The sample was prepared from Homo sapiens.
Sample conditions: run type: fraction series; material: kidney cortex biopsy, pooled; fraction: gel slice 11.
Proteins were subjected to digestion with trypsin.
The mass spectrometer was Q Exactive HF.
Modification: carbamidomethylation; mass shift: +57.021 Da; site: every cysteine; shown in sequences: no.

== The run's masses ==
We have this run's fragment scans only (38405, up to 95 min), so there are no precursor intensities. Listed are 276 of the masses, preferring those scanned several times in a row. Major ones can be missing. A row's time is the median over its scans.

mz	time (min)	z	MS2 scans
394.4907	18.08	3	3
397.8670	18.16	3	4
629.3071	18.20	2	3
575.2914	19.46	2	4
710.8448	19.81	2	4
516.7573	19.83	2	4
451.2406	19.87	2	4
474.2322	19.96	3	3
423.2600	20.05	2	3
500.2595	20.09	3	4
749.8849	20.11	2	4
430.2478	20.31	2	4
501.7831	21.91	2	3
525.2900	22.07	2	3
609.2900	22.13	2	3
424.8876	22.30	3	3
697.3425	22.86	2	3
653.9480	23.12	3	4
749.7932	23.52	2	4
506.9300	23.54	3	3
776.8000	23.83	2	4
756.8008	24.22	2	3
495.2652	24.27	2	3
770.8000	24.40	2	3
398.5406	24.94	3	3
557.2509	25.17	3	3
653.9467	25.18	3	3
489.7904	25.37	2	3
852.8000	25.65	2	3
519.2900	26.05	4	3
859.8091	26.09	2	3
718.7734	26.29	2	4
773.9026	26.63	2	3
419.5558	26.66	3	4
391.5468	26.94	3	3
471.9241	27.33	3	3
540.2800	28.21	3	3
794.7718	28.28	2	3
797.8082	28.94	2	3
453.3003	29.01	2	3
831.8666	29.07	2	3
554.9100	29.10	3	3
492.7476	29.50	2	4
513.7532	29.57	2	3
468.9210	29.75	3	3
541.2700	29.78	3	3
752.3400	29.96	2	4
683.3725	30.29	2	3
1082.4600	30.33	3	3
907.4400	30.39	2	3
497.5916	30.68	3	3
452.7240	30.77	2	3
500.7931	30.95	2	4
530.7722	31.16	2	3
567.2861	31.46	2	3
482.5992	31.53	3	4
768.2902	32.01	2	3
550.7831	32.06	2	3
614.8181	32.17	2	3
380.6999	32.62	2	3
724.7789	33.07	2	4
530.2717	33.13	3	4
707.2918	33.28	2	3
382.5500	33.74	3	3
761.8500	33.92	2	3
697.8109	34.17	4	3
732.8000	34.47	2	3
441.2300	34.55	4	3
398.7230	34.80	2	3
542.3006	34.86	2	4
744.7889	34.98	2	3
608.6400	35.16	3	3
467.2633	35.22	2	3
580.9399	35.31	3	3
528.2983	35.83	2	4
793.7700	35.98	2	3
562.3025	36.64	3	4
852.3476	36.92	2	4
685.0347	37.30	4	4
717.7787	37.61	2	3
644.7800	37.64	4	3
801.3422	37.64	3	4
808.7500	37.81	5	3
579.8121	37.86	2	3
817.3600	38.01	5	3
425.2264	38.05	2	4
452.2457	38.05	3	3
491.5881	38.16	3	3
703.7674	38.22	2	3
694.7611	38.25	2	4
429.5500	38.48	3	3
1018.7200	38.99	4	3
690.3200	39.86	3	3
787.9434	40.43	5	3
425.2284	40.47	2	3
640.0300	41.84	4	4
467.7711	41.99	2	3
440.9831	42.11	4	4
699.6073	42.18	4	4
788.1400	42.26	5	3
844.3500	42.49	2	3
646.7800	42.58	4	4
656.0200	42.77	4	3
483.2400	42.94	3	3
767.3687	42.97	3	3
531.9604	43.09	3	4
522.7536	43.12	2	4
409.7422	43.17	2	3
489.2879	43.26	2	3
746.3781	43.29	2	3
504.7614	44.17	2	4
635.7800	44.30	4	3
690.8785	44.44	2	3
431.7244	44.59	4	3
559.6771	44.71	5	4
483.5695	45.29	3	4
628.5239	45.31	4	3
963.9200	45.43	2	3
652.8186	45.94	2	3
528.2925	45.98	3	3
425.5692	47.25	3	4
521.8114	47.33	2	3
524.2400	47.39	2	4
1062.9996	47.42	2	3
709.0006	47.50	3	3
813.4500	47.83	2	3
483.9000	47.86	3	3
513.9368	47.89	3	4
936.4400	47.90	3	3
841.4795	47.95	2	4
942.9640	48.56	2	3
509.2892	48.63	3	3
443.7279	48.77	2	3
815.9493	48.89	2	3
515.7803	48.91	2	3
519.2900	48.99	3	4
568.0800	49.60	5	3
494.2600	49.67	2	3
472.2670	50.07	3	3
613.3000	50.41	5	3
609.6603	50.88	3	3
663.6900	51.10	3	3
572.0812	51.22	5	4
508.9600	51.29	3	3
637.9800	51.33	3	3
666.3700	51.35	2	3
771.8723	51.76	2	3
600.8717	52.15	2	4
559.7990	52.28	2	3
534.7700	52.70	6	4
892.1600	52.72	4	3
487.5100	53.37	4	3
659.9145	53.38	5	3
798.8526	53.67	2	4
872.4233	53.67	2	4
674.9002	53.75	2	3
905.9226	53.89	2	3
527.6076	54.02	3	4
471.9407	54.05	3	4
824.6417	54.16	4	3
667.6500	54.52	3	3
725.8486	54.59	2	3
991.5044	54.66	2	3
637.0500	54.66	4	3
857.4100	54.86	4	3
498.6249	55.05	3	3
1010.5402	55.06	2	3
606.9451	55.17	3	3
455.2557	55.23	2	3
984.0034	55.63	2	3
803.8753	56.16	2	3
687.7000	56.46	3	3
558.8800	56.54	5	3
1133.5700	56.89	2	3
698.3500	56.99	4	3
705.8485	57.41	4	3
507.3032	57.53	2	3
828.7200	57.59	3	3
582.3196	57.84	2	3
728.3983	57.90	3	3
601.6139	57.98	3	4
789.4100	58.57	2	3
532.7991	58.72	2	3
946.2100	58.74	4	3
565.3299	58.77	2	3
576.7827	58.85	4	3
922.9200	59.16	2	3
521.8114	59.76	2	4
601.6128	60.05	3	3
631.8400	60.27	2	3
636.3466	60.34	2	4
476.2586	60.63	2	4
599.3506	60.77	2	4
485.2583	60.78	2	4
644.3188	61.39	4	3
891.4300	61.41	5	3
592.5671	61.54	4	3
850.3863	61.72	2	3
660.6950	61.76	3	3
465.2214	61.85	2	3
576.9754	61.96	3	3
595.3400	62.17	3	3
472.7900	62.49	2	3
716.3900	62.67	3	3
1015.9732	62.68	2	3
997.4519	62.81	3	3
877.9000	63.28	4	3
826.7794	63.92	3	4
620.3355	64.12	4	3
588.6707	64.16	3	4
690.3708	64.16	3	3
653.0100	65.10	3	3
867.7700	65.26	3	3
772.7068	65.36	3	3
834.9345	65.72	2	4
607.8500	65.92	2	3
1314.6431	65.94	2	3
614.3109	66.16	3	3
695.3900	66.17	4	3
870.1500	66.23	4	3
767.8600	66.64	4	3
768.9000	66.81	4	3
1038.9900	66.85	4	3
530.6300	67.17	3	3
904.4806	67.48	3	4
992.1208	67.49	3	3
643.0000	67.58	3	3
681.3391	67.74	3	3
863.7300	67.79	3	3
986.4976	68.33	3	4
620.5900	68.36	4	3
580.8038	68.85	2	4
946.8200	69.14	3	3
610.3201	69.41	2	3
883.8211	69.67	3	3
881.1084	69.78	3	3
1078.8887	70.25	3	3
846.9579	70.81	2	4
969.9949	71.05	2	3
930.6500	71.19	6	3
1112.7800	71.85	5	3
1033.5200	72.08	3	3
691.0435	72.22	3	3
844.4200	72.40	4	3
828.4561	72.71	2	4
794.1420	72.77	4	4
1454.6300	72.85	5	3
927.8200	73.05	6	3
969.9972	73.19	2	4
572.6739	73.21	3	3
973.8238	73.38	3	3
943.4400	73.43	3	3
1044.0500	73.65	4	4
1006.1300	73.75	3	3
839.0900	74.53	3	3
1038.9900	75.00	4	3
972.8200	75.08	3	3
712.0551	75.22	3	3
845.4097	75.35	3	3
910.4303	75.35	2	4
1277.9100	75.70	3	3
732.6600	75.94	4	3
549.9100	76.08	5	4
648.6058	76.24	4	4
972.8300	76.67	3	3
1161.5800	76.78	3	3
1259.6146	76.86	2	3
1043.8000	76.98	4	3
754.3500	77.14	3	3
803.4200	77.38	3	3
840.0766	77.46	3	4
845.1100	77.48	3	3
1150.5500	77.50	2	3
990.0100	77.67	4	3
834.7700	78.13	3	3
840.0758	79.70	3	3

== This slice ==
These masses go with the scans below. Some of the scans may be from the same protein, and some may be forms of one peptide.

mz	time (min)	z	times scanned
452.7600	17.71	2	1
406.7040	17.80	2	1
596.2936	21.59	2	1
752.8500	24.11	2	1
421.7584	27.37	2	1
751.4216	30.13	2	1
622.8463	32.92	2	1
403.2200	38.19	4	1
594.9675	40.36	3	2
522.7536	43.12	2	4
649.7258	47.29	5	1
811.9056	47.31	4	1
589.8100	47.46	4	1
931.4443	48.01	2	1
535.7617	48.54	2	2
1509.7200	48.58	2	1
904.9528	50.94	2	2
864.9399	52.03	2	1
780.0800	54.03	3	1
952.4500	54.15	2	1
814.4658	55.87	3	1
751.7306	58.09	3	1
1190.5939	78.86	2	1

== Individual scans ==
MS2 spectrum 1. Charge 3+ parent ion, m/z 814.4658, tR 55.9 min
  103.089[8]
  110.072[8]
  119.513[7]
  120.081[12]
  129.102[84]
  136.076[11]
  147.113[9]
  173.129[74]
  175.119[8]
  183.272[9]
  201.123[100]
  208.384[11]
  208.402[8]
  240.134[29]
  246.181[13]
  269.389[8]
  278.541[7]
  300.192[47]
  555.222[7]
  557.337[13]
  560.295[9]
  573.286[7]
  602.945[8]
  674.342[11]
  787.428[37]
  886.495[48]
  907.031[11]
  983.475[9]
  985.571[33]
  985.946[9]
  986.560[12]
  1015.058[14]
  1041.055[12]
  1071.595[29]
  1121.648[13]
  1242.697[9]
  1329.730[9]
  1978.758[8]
Plausible peptides:
1. SLVLDTKDLTIEKVVINGQEVK (confidence 0.99)
Source protein: Leukotriene A-4 hydrolase (LTA4H, P09960)
Ion assignments: {"129.10": "y1-H2O", "147.11": "y1", "173.13": "a2", "201.12": "b2", "246.18": "y2", "300.19": "b3", "557.34": "y10^2", "560.30": "y5", "674.34": "y6", "787.43": "y7", "886.50": "y8", "907.03": "y16^2", "985.57": "b9", "1015.06": "y18^2", "1071.60": "y19^2", "1242.70": "y11"}

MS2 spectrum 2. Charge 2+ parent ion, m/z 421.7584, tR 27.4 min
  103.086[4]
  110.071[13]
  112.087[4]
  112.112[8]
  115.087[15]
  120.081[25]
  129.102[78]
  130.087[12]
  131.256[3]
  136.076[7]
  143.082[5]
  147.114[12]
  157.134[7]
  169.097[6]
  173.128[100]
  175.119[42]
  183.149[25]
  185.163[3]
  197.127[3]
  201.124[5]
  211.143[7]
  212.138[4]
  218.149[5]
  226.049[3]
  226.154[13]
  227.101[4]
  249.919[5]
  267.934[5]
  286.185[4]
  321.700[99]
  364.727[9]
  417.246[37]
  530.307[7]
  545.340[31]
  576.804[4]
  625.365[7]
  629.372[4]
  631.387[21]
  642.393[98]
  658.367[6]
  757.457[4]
Plausible peptides:
1. SLPKIER (confidence 0.85)
2. other (confidence 0.15)
Source protein: Serine/threonine-protein kinase A-Raf (ARAF, P10398)
Ion assignments: {"112.09": "immonium R-NH3", "173.13": "a2", "175.12": "y1", "183.15": "LP-CO internal", "201.12": "b2", "211.14": "LP internal", "226.15": "PK internal", "321.70": "y5^2", "417.25": "y3", "545.34": "y4", "625.37": "y5-NH3", "642.39": "y5"}

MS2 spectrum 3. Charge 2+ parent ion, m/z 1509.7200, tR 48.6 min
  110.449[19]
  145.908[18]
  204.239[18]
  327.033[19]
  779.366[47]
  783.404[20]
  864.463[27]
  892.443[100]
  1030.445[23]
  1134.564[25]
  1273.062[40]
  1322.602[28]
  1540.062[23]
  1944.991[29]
Plausible peptides:
1. AGVLADDHLIEVN(deam)GENVEDASHEEVVEK (confidence 0.30)
2. AGVLADDHLIEVNGENVEDASHEEVVEK as its M+1 isotope (confidence 0.20)
3. AGVLADDHLIEVNGEN(deam)VEDASHEEVVEK (confidence 0.05)
4. other (confidence 0.45)
The extra dalton could be deamidation or an isotope peak.
Source protein: Na(+)/H(+) exchange regulatory cofactor NHE-RF3 (PDZK1, Q5T2W1) (or a close relative), if the peptide is right
Ion assignments, assuming the first: {"779.37": "b8", "892.44": "b9", "1134.56": "b11", "1273.06": "b24^2", "1322.60": "b25^2"}

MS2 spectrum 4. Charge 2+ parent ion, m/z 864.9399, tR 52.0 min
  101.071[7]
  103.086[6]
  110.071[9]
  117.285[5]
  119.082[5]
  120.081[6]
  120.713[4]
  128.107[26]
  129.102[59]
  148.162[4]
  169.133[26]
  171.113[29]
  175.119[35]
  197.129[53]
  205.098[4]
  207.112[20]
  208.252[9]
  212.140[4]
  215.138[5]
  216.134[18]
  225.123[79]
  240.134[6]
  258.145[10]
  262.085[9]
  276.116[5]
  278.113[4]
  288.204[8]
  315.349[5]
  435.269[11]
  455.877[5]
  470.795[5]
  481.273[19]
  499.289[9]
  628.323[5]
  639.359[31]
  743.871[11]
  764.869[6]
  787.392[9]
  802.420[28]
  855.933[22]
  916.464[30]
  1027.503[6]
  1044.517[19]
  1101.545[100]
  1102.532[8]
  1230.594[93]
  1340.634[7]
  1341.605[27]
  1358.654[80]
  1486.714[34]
Plausible peptides: no confident match

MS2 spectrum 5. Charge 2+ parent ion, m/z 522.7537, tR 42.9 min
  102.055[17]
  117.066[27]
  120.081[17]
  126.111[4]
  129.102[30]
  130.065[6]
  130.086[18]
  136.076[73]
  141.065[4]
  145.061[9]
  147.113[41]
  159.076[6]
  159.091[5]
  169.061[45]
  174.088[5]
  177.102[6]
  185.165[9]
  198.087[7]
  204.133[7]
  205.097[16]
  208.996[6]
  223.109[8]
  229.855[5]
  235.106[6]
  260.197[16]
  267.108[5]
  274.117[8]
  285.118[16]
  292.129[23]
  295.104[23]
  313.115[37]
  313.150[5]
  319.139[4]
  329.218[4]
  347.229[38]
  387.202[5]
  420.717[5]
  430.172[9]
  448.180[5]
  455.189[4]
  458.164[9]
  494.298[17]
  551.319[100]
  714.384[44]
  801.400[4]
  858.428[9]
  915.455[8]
Plausible peptides:
1. EGGSYGFSLK (confidence 0.99)
Source protein: Na(+)/H(+) exchange regulatory cofactor NHE-RF3 (PDZK1, Q5T2W1)
Ion assignments: {"102.06": "a1", "117.07": "GS-CO internal", "120.08": "immonium F", "129.10": "y1-H2O", "130.09": "y1-NH3", "136.08": "immonium Y", "145.06": "GS internal", "147.11": "y1", "159.08": "a2", "169.06": "b2-H2O", "177.10": "GF-CO internal", "205.10": "GF internal", "235.11": "FS internal", "260.20": "y2", "274.12": "GFS-H2O internal", "292.13": "GFS internal", "313.12": "b4-H2O", "329.22": "y3-H2O", "347.23": "y3", "420.72": "y8-H2O^2", "494.30": "y4", "551.32": "y5", "714.38": "y6", "858.43": "y8", "915.46": "y9"}

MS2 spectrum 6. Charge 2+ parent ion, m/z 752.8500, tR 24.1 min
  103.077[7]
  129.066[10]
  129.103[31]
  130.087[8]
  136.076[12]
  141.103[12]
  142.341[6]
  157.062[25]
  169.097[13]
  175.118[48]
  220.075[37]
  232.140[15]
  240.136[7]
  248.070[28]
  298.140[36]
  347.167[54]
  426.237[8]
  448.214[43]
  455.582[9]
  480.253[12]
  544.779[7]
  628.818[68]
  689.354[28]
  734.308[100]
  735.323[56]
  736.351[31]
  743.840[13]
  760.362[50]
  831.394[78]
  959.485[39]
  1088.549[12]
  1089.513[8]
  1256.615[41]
Plausible peptides:
1. CSPAEKAGLQDGDR as its M+1 isotope (confidence 0.99)
Source protein: Na(+)/H(+) exchange regulatory cofactor NHE-RF3 (PDZK1, Q5T2W1)
Ion assignments: {"129.07": "AG internal", "141.10": "PA-CO internal", "169.10": "PA internal", "175.12": "y1", "220.08": "a2", "248.07": "b2", "298.14": "PAE internal", "347.17": "y3", "426.24": "PAEK internal", "480.25": "y9^2", "544.78": "y10^2", "628.82": "y12^2", "743.84": "precursor-NH3^2", "760.36": "y7", "831.39": "y8", "959.49": "y9", "1088.55": "y10", "1256.62": "y12"}

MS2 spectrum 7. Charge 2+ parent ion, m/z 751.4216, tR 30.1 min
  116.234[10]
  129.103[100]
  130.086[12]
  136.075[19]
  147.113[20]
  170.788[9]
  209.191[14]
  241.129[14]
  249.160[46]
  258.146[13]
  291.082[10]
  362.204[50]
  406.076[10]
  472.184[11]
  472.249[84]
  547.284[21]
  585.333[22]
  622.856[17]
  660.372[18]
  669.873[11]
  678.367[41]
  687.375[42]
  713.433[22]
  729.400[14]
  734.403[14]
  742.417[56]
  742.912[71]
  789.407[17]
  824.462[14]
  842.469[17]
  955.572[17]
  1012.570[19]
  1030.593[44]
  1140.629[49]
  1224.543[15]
Plausible peptides:
1. TRVDLKELGQSQK (confidence 0.99)
Source protein: Na(+)/H(+) exchange regulatory cofactor NHE-RF3 (PDZK1, Q5T2W1)
Ion assignments: {"129.10": "y1-H2O", "130.09": "y1-NH3", "147.11": "y1", "241.13": "b2-NH3", "258.15": "y2-NH3", "362.20": "y3", "472.25": "b4", "547.28": "y5", "585.33": "b5", "622.86": "y11^2", "660.37": "y6", "678.37": "b12^2", "713.43": "b6", "742.42": "precursor-H2O^2", "742.91": "precursor-NH3^2", "789.41": "y7", "824.46": "b7-H2O", "842.47": "b7", "955.57": "b8", "1012.57": "b9", "1030.59": "y9", "1140.63": "b10"}

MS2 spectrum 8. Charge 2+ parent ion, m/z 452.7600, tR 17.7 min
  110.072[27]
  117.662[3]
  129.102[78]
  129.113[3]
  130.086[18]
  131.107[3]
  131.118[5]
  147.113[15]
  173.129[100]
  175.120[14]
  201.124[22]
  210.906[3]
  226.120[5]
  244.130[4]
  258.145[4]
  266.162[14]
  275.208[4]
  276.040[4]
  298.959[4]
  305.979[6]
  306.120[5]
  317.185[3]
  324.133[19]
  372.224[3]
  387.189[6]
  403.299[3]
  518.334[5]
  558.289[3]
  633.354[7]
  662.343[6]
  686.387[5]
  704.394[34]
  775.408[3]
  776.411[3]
Plausible peptides:
1. SLADDKKK (confidence 0.99)
Source protein: Serine/threonine-protein kinase A-Raf (ARAF, P10398)
Ion assignments: {"129.10": "y1-H2O", "130.09": "y1-NH3", "147.11": "y1", "173.13": "a2", "201.12": "b2", "244.13": "DK internal", "275.21": "y2", "317.19": "y5^2", "372.22": "DKK internal", "387.19": "b4", "403.30": "y3", "518.33": "y4", "633.35": "y5", "686.39": "y6-H2O", "704.39": "y6"}

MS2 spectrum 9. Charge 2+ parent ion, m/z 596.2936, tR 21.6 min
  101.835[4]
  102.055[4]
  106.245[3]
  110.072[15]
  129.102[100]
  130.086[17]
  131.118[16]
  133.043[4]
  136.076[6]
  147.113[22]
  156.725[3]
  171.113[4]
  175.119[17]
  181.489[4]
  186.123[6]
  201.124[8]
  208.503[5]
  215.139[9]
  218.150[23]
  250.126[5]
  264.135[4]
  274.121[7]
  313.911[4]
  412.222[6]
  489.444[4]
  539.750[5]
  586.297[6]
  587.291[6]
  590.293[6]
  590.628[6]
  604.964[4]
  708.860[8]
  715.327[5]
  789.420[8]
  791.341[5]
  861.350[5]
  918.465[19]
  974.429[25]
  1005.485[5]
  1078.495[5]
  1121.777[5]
Plausible peptides:
1. LCESNRVDAK (confidence 0.99)
Source protein: Signal recognition particle subunit SRP68 (SRP68, Q9UHB9)
Ion assignments: {"102.06": "immonium E", "129.10": "y1-H2O", "130.09": "y1-NH3", "133.04": "immonium C(cam)", "147.11": "y1", "201.12": "y2-NH3", "218.15": "y2", "274.12": "b2", "539.75": "y9^2", "587.29": "precursor-H2O^2", "789.42": "y7", "918.47": "y8", "974.43": "b8", "1078.50": "y9"}

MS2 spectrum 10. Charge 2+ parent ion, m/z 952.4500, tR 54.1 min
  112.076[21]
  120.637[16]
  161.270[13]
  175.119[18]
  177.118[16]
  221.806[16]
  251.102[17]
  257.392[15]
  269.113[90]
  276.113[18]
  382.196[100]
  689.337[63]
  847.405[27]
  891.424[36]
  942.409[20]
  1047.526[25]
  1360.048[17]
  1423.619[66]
Plausible peptides:
1. (ac)-PEIVDTCSLASPASVCR (confidence 0.90)
Source protein: Leukotriene A-4 hydrolase (LTA4H, P09960)
Ion assignments: {"112.08": "a1", "175.12": "y1", "251.10": "b2-H2O", "269.11": "b2", "382.20": "b3", "689.34": "y6", "847.41": "y8", "1047.53": "y10", "1423.62": "y13"}

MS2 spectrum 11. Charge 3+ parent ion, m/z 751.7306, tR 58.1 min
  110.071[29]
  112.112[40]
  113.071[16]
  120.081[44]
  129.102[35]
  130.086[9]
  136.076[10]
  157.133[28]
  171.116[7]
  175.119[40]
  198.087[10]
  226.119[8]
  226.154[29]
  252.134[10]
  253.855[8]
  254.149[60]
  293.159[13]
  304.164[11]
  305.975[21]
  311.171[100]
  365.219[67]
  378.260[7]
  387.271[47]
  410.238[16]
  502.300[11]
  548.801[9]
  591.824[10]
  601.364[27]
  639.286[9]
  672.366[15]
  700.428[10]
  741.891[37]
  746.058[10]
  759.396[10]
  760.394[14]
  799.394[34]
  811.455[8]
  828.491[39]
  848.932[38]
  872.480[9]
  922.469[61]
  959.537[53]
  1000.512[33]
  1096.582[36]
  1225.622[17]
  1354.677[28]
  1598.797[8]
Plausible peptides:
1. (+26)-INGVFVDKEEHMQVVDLVR (confidence 0.85)
2. other (confidence 0.15)
Source protein: Na(+)/H(+) exchange regulatory cofactor NHE-RF3 (PDZK1, Q5T2W1)
Ion assignments: {"110.07": "immonium H", "112.11": "a1", "120.08": "immonium F", "175.12": "y1", "226.15": "a2", "254.15": "b2", "293.16": "b3-H2O", "304.16": "GVF internal", "311.17": "b3", "387.27": "y3", "410.24": "b4", "502.30": "y4", "548.80": "y9^2", "601.36": "y5", "700.43": "y6", "741.89": "y12^2", "746.06": "precursor-NH3^3", "799.39": "y13^2", "811.46": "y7-NH3", "828.49": "y7", "848.93": "y14^2", "922.47": "y15^2", "959.54": "y8", "1000.51": "y17^2", "1096.58": "y9", "1225.62": "y10", "1354.68": "y11"}

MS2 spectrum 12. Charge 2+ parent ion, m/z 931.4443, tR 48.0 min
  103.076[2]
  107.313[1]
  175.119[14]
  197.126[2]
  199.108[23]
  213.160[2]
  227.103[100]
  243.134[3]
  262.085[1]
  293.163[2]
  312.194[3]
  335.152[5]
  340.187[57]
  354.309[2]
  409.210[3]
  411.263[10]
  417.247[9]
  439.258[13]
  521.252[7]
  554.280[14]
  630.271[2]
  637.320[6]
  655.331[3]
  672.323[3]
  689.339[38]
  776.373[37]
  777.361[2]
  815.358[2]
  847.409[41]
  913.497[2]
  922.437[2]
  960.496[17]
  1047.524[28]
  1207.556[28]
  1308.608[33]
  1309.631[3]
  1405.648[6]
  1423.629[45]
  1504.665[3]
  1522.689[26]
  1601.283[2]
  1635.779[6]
Relative to scan 10, this peptide measures about 42.01 Da lighter. Recurring here: scan 10's y1, y6, y8, y10 and y13. Shifted by that mass: scan 10's b2 to 227.10, b3 to 340.19.
Plausible peptides:
1. PEIVDTCSLASPASVCR (confidence 0.99)
Source protein: Leukotriene A-4 hydrolase (LTA4H, P09960)
Ion assignments: {"175.12": "y1", "199.11": "a2", "213.16": "IV internal", "227.10": "b2", "243.13": "EI internal", "262.09": "TC internal", "312.19": "a3", "335.15": "y2", "340.19": "b3", "411.26": "a4", "439.26": "b4", "521.25": "y4", "554.28": "b5", "637.32": "b6-H2O", "655.33": "b6", "689.34": "y6", "776.37": "y7", "815.36": "b7", "847.41": "y8", "922.44": "precursor-H2O^2", "960.50": "y9", "1047.52": "y10", "1207.56": "y11", "1308.61": "y12", "1423.63": "y13", "1522.69": "y14", "1635.78": "y15"}

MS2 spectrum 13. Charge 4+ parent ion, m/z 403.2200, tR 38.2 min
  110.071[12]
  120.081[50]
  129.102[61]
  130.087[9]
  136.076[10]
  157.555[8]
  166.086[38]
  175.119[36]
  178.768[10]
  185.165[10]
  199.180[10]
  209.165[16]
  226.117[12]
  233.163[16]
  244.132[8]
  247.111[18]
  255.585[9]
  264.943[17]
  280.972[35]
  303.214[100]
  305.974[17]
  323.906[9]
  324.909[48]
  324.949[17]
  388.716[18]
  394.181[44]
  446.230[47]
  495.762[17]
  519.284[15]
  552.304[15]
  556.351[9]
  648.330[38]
Plausible peptides:
1. VM(ox)FLLVDKETDKR (confidence 0.99)
Source protein: Na(+)/H(+) exchange regulatory cofactor NHE-RF3 (PDZK1, Q5T2W1) (or a close relative)
Ion assignments: {"120.08": "immonium F", "175.12": "y1", "247.11": "b2", "303.21": "y2", "388.72": "y6^2", "394.18": "b3", "446.23": "y7^2", "495.76": "y8^2", "519.28": "y4", "552.30": "y9^2", "556.35": "b5-CH4SO", "648.33": "y5"}

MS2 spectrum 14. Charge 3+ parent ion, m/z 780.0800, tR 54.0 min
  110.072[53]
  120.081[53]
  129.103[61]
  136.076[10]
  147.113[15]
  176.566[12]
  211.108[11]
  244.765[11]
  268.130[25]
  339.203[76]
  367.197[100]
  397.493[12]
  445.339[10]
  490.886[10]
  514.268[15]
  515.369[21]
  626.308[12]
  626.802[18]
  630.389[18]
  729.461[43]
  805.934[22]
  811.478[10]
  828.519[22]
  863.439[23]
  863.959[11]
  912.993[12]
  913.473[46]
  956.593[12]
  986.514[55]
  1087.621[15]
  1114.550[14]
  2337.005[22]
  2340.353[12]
Plausible peptides:
1. IN(-nh3)GVFVDKEEHMQVVDLVRK (confidence 0.70)
2. other (confidence 0.30)
Source protein: Na(+)/H(+) exchange regulatory cofactor NHE-RF3 (PDZK1, Q5T2W1), if the peptide is right
Ion assignments: {"110.07": "immonium H", "120.08": "immonium F", "129.10": "y1-H2O", "147.11": "y1", "211.11": "b2", "268.13": "b3", "339.20": "a4", "367.20": "b4", "514.27": "b5", "515.37": "y4", "626.31": "b11^2", "630.39": "y5", "729.46": "y6", "805.93": "y13^2", "828.52": "y7", "863.44": "y14^2", "912.99": "y15^2", "956.59": "y8", "986.51": "y16^2", "1087.62": "y9", "1114.55": "b10"}

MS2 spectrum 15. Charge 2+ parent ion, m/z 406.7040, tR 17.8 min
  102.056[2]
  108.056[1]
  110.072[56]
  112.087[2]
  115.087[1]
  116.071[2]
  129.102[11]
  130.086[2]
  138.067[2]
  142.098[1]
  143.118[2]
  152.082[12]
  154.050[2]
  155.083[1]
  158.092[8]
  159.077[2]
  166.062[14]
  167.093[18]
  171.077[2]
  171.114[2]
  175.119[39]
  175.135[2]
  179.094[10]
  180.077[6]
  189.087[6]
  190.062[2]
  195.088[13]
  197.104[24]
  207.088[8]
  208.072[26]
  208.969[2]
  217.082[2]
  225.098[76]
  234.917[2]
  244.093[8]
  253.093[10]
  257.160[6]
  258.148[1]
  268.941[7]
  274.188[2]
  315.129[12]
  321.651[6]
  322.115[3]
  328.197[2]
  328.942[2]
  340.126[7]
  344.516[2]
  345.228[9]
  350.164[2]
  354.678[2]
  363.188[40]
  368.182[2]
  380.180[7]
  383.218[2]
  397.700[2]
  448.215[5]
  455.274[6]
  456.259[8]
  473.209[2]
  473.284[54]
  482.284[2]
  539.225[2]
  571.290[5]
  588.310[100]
Plausible peptides:
1. SHDQAVR (confidence 0.99)
Source protein: Leukotriene A-4 hydrolase (LTA4H, P09960)
Ion assignments: {"110.07": "immonium H", "112.09": "immonium R-NH3", "143.12": "AV-CO internal", "158.09": "y1-NH3", "171.11": "AV internal", "175.12": "y1", "197.10": "a2", "207.09": "b2-H2O", "225.10": "b2", "244.09": "DQ internal", "253.09": "HD internal", "257.16": "y2-NH3", "274.19": "y2", "315.13": "DQA internal", "322.12": "b3-H2O", "328.20": "y3-NH3", "340.13": "b3", "345.23": "y3", "354.68": "y6-NH3^2", "363.19": "y6^2", "397.70": "precursor-H2O^2", "455.27": "y4-H2O", "456.26": "y4-NH3", "473.28": "y4", "539.23": "b5", "571.29": "y5-NH3", "588.31": "y5"}

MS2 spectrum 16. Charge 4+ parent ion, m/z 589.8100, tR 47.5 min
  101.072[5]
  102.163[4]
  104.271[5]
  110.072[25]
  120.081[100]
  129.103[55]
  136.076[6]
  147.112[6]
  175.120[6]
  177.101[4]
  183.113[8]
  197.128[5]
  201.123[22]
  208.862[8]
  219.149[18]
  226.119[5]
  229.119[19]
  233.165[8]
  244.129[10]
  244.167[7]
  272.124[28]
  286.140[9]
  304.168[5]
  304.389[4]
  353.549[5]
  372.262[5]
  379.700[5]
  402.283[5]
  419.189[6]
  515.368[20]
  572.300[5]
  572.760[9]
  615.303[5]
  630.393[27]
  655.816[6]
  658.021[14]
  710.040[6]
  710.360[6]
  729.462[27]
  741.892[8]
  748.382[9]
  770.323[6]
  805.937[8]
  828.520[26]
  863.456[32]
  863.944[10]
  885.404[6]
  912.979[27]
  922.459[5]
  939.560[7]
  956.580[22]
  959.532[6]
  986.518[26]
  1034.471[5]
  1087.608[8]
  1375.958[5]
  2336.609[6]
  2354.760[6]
Plausible peptides:
1. IN(deam)GVFVDKEEHMQVVDLVRK (confidence 0.98)
Source protein: Na(+)/H(+) exchange regulatory cofactor NHE-RF3 (PDZK1, Q5T2W1)
Ion assignments: {"101.07": "immonium Q", "110.07": "immonium H", "120.08": "immonium F", "129.10": "y1-H2O", "147.11": "y1", "201.12": "a2", "229.12": "b2", "244.13": "DK internal", "272.12": "N(deam)GV internal", "286.14": "b3", "304.17": "GVF internal", "402.28": "y3", "419.19": "N(deam)GVF internal", "515.37": "y4", "630.39": "y5", "658.02": "y16^3", "710.04": "y18^3", "729.46": "y6", "741.89": "y12^2", "748.38": "y19^3", "805.94": "y13^2", "828.52": "y7", "863.46": "y14^2", "863.94": "b15^2", "912.98": "y15^2", "939.56": "y8-NH3", "956.58": "y8", "986.52": "y16^2", "1087.61": "y9"}

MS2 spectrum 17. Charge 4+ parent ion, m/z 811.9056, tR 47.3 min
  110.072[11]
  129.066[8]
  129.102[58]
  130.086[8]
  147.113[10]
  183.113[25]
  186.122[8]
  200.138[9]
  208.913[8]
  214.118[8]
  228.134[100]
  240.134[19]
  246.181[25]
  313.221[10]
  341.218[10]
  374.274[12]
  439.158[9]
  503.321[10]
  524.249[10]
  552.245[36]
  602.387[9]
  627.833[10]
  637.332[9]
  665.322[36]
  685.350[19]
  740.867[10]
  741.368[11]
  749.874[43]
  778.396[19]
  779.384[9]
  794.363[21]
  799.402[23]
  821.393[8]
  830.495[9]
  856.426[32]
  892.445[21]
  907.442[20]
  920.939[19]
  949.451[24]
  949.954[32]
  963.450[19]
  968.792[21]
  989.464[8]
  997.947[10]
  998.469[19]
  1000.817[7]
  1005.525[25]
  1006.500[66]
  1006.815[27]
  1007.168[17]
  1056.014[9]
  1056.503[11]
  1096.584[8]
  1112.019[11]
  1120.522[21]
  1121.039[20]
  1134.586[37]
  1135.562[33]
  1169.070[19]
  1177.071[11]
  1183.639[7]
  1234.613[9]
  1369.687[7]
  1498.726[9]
Plausible peptides:
1. AGVLADDHLIEVNGENVEDASHEEVVEKVK (confidence 0.99)
Source protein: Na(+)/H(+) exchange regulatory cofactor NHE-RF3 (PDZK1, Q5T2W1) (or a close relative)
Ion assignments: {"110.07": "immonium H", "129.07": "b2", "129.10": "y1-H2O", "130.09": "y1-NH3", "147.11": "y1", "186.12": "VN-CO internal", "200.14": "a3", "214.12": "VN internal", "228.13": "b3", "246.18": "y2", "313.22": "a4", "341.22": "b4", "374.27": "y3", "439.16": "ADDH internal", "503.32": "y4", "602.39": "y5", "627.83": "y11^2", "685.35": "y12^2", "740.87": "y13-H2O^2", "741.37": "y13-NH3^2", "749.87": "y13^2", "779.38": "b8", "799.40": "y14^2", "830.50": "y7", "856.43": "y15^2", "892.45": "b9", "920.94": "y16^2", "949.45": "y17^2", "949.95": "y17^2 13C", "968.79": "y26^3", "1005.53": "b10", "1006.50": "y18^2", "1056.01": "y19^2", "1096.58": "y9", "1112.02": "y20-NH3^2", "1120.52": "y20^2", "1134.59": "b11", "1177.07": "y21^2", "1183.64": "y10", "1369.69": "y12", "1498.73": "y13"}

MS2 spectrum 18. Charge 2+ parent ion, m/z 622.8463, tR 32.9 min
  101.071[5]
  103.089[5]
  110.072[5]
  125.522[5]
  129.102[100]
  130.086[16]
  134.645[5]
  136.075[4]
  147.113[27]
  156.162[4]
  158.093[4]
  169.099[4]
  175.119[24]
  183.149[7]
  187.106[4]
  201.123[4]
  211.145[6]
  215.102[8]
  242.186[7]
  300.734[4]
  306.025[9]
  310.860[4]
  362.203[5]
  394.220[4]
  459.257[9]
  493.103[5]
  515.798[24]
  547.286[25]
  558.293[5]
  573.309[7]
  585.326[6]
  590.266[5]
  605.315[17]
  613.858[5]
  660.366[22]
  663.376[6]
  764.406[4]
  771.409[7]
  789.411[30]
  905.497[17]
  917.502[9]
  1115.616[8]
Compared with scan 7, the neutral mass is about 257.15 Da lighter. Recurring here: that scan's y1, y3, y5, y6 and y7. Shifted by that mass: scan 7's b4 to 215.10 (b2 here), b7 to 585.33 (b5 here).
Plausible peptides:
1. VDLKELGQSQK (confidence 0.99)
Source protein: Na(+)/H(+) exchange regulatory cofactor NHE-RF3 (PDZK1, Q5T2W1)
Ion assignments: {"101.07": "immonium Q", "129.10": "y1-H2O", "130.09": "y1-NH3", "147.11": "y1", "187.11": "a2", "215.10": "b2", "242.19": "LK internal", "362.20": "y3", "459.26": "y8^2", "515.80": "y9^2", "547.29": "y5", "573.31": "y10^2", "585.33": "b5", "660.37": "y6", "789.41": "y7", "917.50": "y8"}

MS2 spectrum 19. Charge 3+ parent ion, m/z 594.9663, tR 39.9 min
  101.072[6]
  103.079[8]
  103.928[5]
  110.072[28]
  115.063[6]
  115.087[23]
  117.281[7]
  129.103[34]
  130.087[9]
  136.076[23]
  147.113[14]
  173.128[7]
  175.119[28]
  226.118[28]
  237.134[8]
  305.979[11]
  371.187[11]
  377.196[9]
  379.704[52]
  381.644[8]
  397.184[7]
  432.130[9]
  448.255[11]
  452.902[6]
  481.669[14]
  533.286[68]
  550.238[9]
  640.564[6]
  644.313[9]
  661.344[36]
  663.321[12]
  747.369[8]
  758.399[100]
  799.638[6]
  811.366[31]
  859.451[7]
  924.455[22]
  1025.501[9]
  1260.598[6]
Plausible peptides:
1. KGVYM(ox)TDITPQGVAMR (confidence 0.99)
Source protein: Na(+)/H(+) exchange regulatory cofactor NHE-RF3 (PDZK1, Q5T2W1) (or a close relative)
Ion assignments: {"101.07": "immonium Q", "136.08": "immonium Y", "175.12": "y1", "226.12": "PQ internal", "371.19": "y7-NH3^2", "377.20": "y3", "379.70": "y7^2", "397.18": "b7-H2O^2", "448.26": "b4", "533.29": "y5", "644.31": "y6-NH3", "661.34": "y6", "747.37": "b7-CH4SO", "758.40": "y7", "811.37": "b7", "859.45": "y8", "924.46": "b8", "1025.50": "b9"}

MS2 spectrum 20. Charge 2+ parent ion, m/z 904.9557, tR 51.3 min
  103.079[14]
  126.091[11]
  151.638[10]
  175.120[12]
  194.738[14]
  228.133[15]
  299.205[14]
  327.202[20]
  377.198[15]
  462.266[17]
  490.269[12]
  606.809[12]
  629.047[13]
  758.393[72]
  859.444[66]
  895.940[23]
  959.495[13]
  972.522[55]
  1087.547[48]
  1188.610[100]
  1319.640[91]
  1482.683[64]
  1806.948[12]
Relative to scan 19, the neutral mass is about 26.02 Da heavier. The peaks in common include scan 19's y1, y3, y7 and y8.
Plausible peptides:
1. (ac)-KGVYMTDITPQGVAMR (confidence 0.70)
2. K(ac)GVYMTDITPQGVAMR (confidence 0.20)
The peaks do not settle the modification site.
Source protein: Na(+)/H(+) exchange regulatory cofactor NHE-RF3 (PDZK1, Q5T2W1) (or a close relative)
Ion assignments, assuming the first: {"175.12": "y1", "228.13": "b2", "299.21": "a3", "327.20": "b3", "377.20": "y3", "462.27": "a4", "490.27": "b4", "758.39": "y7", "859.44": "y8", "895.94": "precursor-H2O^2", "972.52": "y9", "1087.55": "y10", "1188.61": "y11", "1319.64": "y12", "1482.68": "y13"}

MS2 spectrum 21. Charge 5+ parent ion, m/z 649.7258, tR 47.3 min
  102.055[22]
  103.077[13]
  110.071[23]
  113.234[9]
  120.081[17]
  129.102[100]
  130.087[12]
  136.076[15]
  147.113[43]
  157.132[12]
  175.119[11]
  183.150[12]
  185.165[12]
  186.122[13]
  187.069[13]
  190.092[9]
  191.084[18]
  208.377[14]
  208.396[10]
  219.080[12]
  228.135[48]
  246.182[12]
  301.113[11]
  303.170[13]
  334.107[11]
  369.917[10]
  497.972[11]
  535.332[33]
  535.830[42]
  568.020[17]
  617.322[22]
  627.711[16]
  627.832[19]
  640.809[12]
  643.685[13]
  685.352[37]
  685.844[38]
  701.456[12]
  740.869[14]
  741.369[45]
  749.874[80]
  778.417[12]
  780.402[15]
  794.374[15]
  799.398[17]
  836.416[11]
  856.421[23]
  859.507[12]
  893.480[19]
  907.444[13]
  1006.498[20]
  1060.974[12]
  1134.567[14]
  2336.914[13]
Same neutral mass as scan 17, at another charge and at about the same time. Shared peaks include scan 17's y1, y2, y11^2, y12^2, y13^2, y14^2, y15^2 and y18^2.
Plausible peptides:
1. AGVLADDHLIEVNGENVEDASHEEVVEKVK (confidence 0.90)
Source protein: Na(+)/H(+) exchange regulatory cofactor NHE-RF3 (PDZK1, Q5T2W1) (or a close relative)
Ion assignments: {"102.06": "immonium E", "110.07": "immonium H", "129.10": "y1-H2O", "130.09": "y1-NH3", "147.11": "y1", "228.14": "b3", "246.18": "y2", "301.11": "NGE internal", "617.32": "b12^2", "627.83": "y11^2", "685.35": "y12^2", "701.46": "y6", "740.87": "y13-H2O^2", "741.37": "y13-NH3^2", "749.87": "y13^2", "799.40": "y14^2", "856.42": "y15^2", "1006.50": "y18^2", "1134.57": "b11"}

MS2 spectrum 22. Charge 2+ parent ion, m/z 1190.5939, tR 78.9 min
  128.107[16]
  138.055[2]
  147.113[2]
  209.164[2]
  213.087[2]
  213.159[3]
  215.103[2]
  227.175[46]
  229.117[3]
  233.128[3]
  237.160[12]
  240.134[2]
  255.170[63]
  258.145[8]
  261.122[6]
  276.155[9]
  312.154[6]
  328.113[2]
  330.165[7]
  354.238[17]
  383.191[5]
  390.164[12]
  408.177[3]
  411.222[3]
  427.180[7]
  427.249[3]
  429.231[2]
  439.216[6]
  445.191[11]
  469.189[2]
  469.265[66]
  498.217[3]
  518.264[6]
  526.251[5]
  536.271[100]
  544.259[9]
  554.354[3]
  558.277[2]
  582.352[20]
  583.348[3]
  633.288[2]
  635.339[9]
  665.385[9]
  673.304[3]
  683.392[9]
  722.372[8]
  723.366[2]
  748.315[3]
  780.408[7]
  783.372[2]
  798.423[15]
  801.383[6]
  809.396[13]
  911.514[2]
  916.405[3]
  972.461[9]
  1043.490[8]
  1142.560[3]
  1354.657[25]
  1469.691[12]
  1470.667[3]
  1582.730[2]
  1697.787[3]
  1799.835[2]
Plausible peptides:
1. (ac)-LVVDLTDIDPDVAYSSVPYEK (confidence 0.90)
Source protein: Leukotriene A-4 hydrolase (LTA4H, P09960)
Ion assignments: {"128.11": "a1", "147.11": "y1", "213.09": "DP internal", "215.10": "VD internal", "227.18": "a2", "229.12": "DL internal", "233.13": "PY-CO internal", "237.16": "b2-H2O", "255.17": "b2", "258.15": "y2-H2O", "261.12": "PY internal", "276.16": "y2", "312.15": "PDV internal", "328.11": "DPD internal", "330.17": "DLT internal", "354.24": "b3", "383.19": "PDVA internal", "390.16": "PYE internal", "427.18": "DPDV internal", "429.23": "VDLT internal", "439.22": "y3", "445.19": "DLTD internal", "469.27": "b4", "518.26": "y4-H2O", "536.27": "y4", "554.35": "a5", "582.35": "b5", "633.29": "PDVAYS internal", "635.34": "y5", "665.39": "b6-H2O", "683.39": "b6", "722.37": "y6", "780.41": "b7-H2O", "783.37": "y14-NH3^2", "798.42": "b7", "809.40": "y7", "911.51": "b8", "972.46": "y8", "1043.49": "y9", "1142.56": "y10", "1354.66": "y12", "1469.69": "y13", "1697.79": "y15"}

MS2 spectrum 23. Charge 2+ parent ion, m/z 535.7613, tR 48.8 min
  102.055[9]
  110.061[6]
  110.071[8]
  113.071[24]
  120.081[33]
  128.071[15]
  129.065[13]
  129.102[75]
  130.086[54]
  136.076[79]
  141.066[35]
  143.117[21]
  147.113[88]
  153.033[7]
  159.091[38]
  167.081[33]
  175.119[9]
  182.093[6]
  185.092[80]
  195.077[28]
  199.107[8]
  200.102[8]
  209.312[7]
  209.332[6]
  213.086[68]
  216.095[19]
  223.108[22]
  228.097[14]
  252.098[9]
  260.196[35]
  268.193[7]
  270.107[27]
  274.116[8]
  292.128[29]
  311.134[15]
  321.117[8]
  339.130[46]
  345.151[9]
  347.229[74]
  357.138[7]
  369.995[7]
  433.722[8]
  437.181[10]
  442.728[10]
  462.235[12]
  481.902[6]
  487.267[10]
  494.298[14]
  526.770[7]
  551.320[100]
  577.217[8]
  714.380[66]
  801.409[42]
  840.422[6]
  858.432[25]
Compared with scan 5, this peptide measures about 26.02 Da heavier. The peaks in common include scan 5's y1, y2, y3, y4, y5, y6 and y8.
Plausible peptides:
1. (+26)-EGGSYGFSLK (confidence 0.90)
Source protein: Na(+)/H(+) exchange regulatory cofactor NHE-RF3 (PDZK1, Q5T2W1)
Ion assignments: {"102.06": "immonium E", "120.08": "immonium F", "128.07": "a1", "129.10": "y1-H2O", "130.09": "y1-NH3", "136.08": "immonium Y", "147.11": "y1", "185.09": "a2", "195.08": "b2-H2O", "213.09": "b2", "252.10": "b3-H2O", "260.20": "y2", "270.11": "b3", "274.12": "GFS-H2O internal", "292.13": "GFS internal", "339.13": "b4-H2O", "347.23": "y3", "357.14": "b4", "494.30": "y4", "551.32": "y5", "577.22": "b6", "714.38": "y6", "801.41": "y7", "840.42": "y8-H2O", "858.43": "y8"}

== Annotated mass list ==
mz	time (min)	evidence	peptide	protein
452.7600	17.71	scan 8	SLADDKKK	ARAF
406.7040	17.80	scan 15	SHDQAVR	LTA4H
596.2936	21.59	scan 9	LCESNRVDAK	SRP68
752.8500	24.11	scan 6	CSPAEKAGLQDGDR as its M+1 isotope	PDZK1
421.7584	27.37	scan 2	SLPKIER	ARAF
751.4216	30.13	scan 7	TRVDLKELGQSQK	PDZK1
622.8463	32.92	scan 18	VDLKELGQSQK	PDZK1
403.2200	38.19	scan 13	VM(ox)FLLVDKETDKR	PDZK1 (or a close relative)
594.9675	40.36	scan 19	KGVYM(ox)TDITPQGVAMR	PDZK1 (or a close relative)
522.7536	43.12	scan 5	EGGSYGFSLK	PDZK1
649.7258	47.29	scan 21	AGVLADDHLIEVNGENVEDASHEEVVEKVK	PDZK1 (or a close relative)
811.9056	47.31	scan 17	AGVLADDHLIEVNGENVEDASHEEVVEKVK	PDZK1 (or a close relative)
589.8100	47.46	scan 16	IN(deam)GVFVDKEEHMQVVDLVRK	PDZK1
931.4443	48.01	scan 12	PEIVDTCSLASPASVCR	LTA4H
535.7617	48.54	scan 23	(+26)-EGGSYGFSLK	PDZK1
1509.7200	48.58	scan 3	AGVLADDHLIEVN(deam)GENVEDASHEEVVEK (only a guess)	PDZK1 (or a close relative), if the peptide is right
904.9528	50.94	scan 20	(ac)-KGVYMTDITPQGVAMR (site uncertain)	PDZK1 (or a close relative)
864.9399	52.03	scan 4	not assigned	-
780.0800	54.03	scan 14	IN(-nh3)GVFVDKEEHMQVVDLVRK (uncertain)	PDZK1, if the peptide is right
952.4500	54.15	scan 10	(ac)-PEIVDTCSLASPASVCR	LTA4H
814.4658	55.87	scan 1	SLVLDTKDLTIEKVVINGQEVK	LTA4H
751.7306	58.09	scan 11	(+26)-INGVFVDKEEHMQVVDLVR	PDZK1
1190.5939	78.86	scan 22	(ac)-LVVDLTDIDPDVAYSSVPYEK	LTA4H

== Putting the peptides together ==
- Scans 1, 10, 12, 15 and 22: 4 peptides of Leukotriene A-4 hydrolase (LTA4H, P09960). These scans cover residues 2-18, 52-73, 366-386 and 581-587 of its 611 residues.
- Scans 2 and 8: 2 peptides of Serine/threonine-protein kinase A-Raf (ARAF, P10398). These scans cover residues 283-290 and 573-579 of its 606 residues.
- Scans 5, 6, 7, 11, 13, 16, 17, 18, 19, 20, 21 and 23: 9 peptides of Na(+)/H(+) exchange regulatory cofactor NHE-RF3 (PDZK1, Q5T2W1). These scans cover residues 41-54, 58-77, 98-110, 141-150, 156-201 and 207-219 of its 519 residues. 3 of the peptides could also come from a close relative. Scans 3 and 14 may belong here too.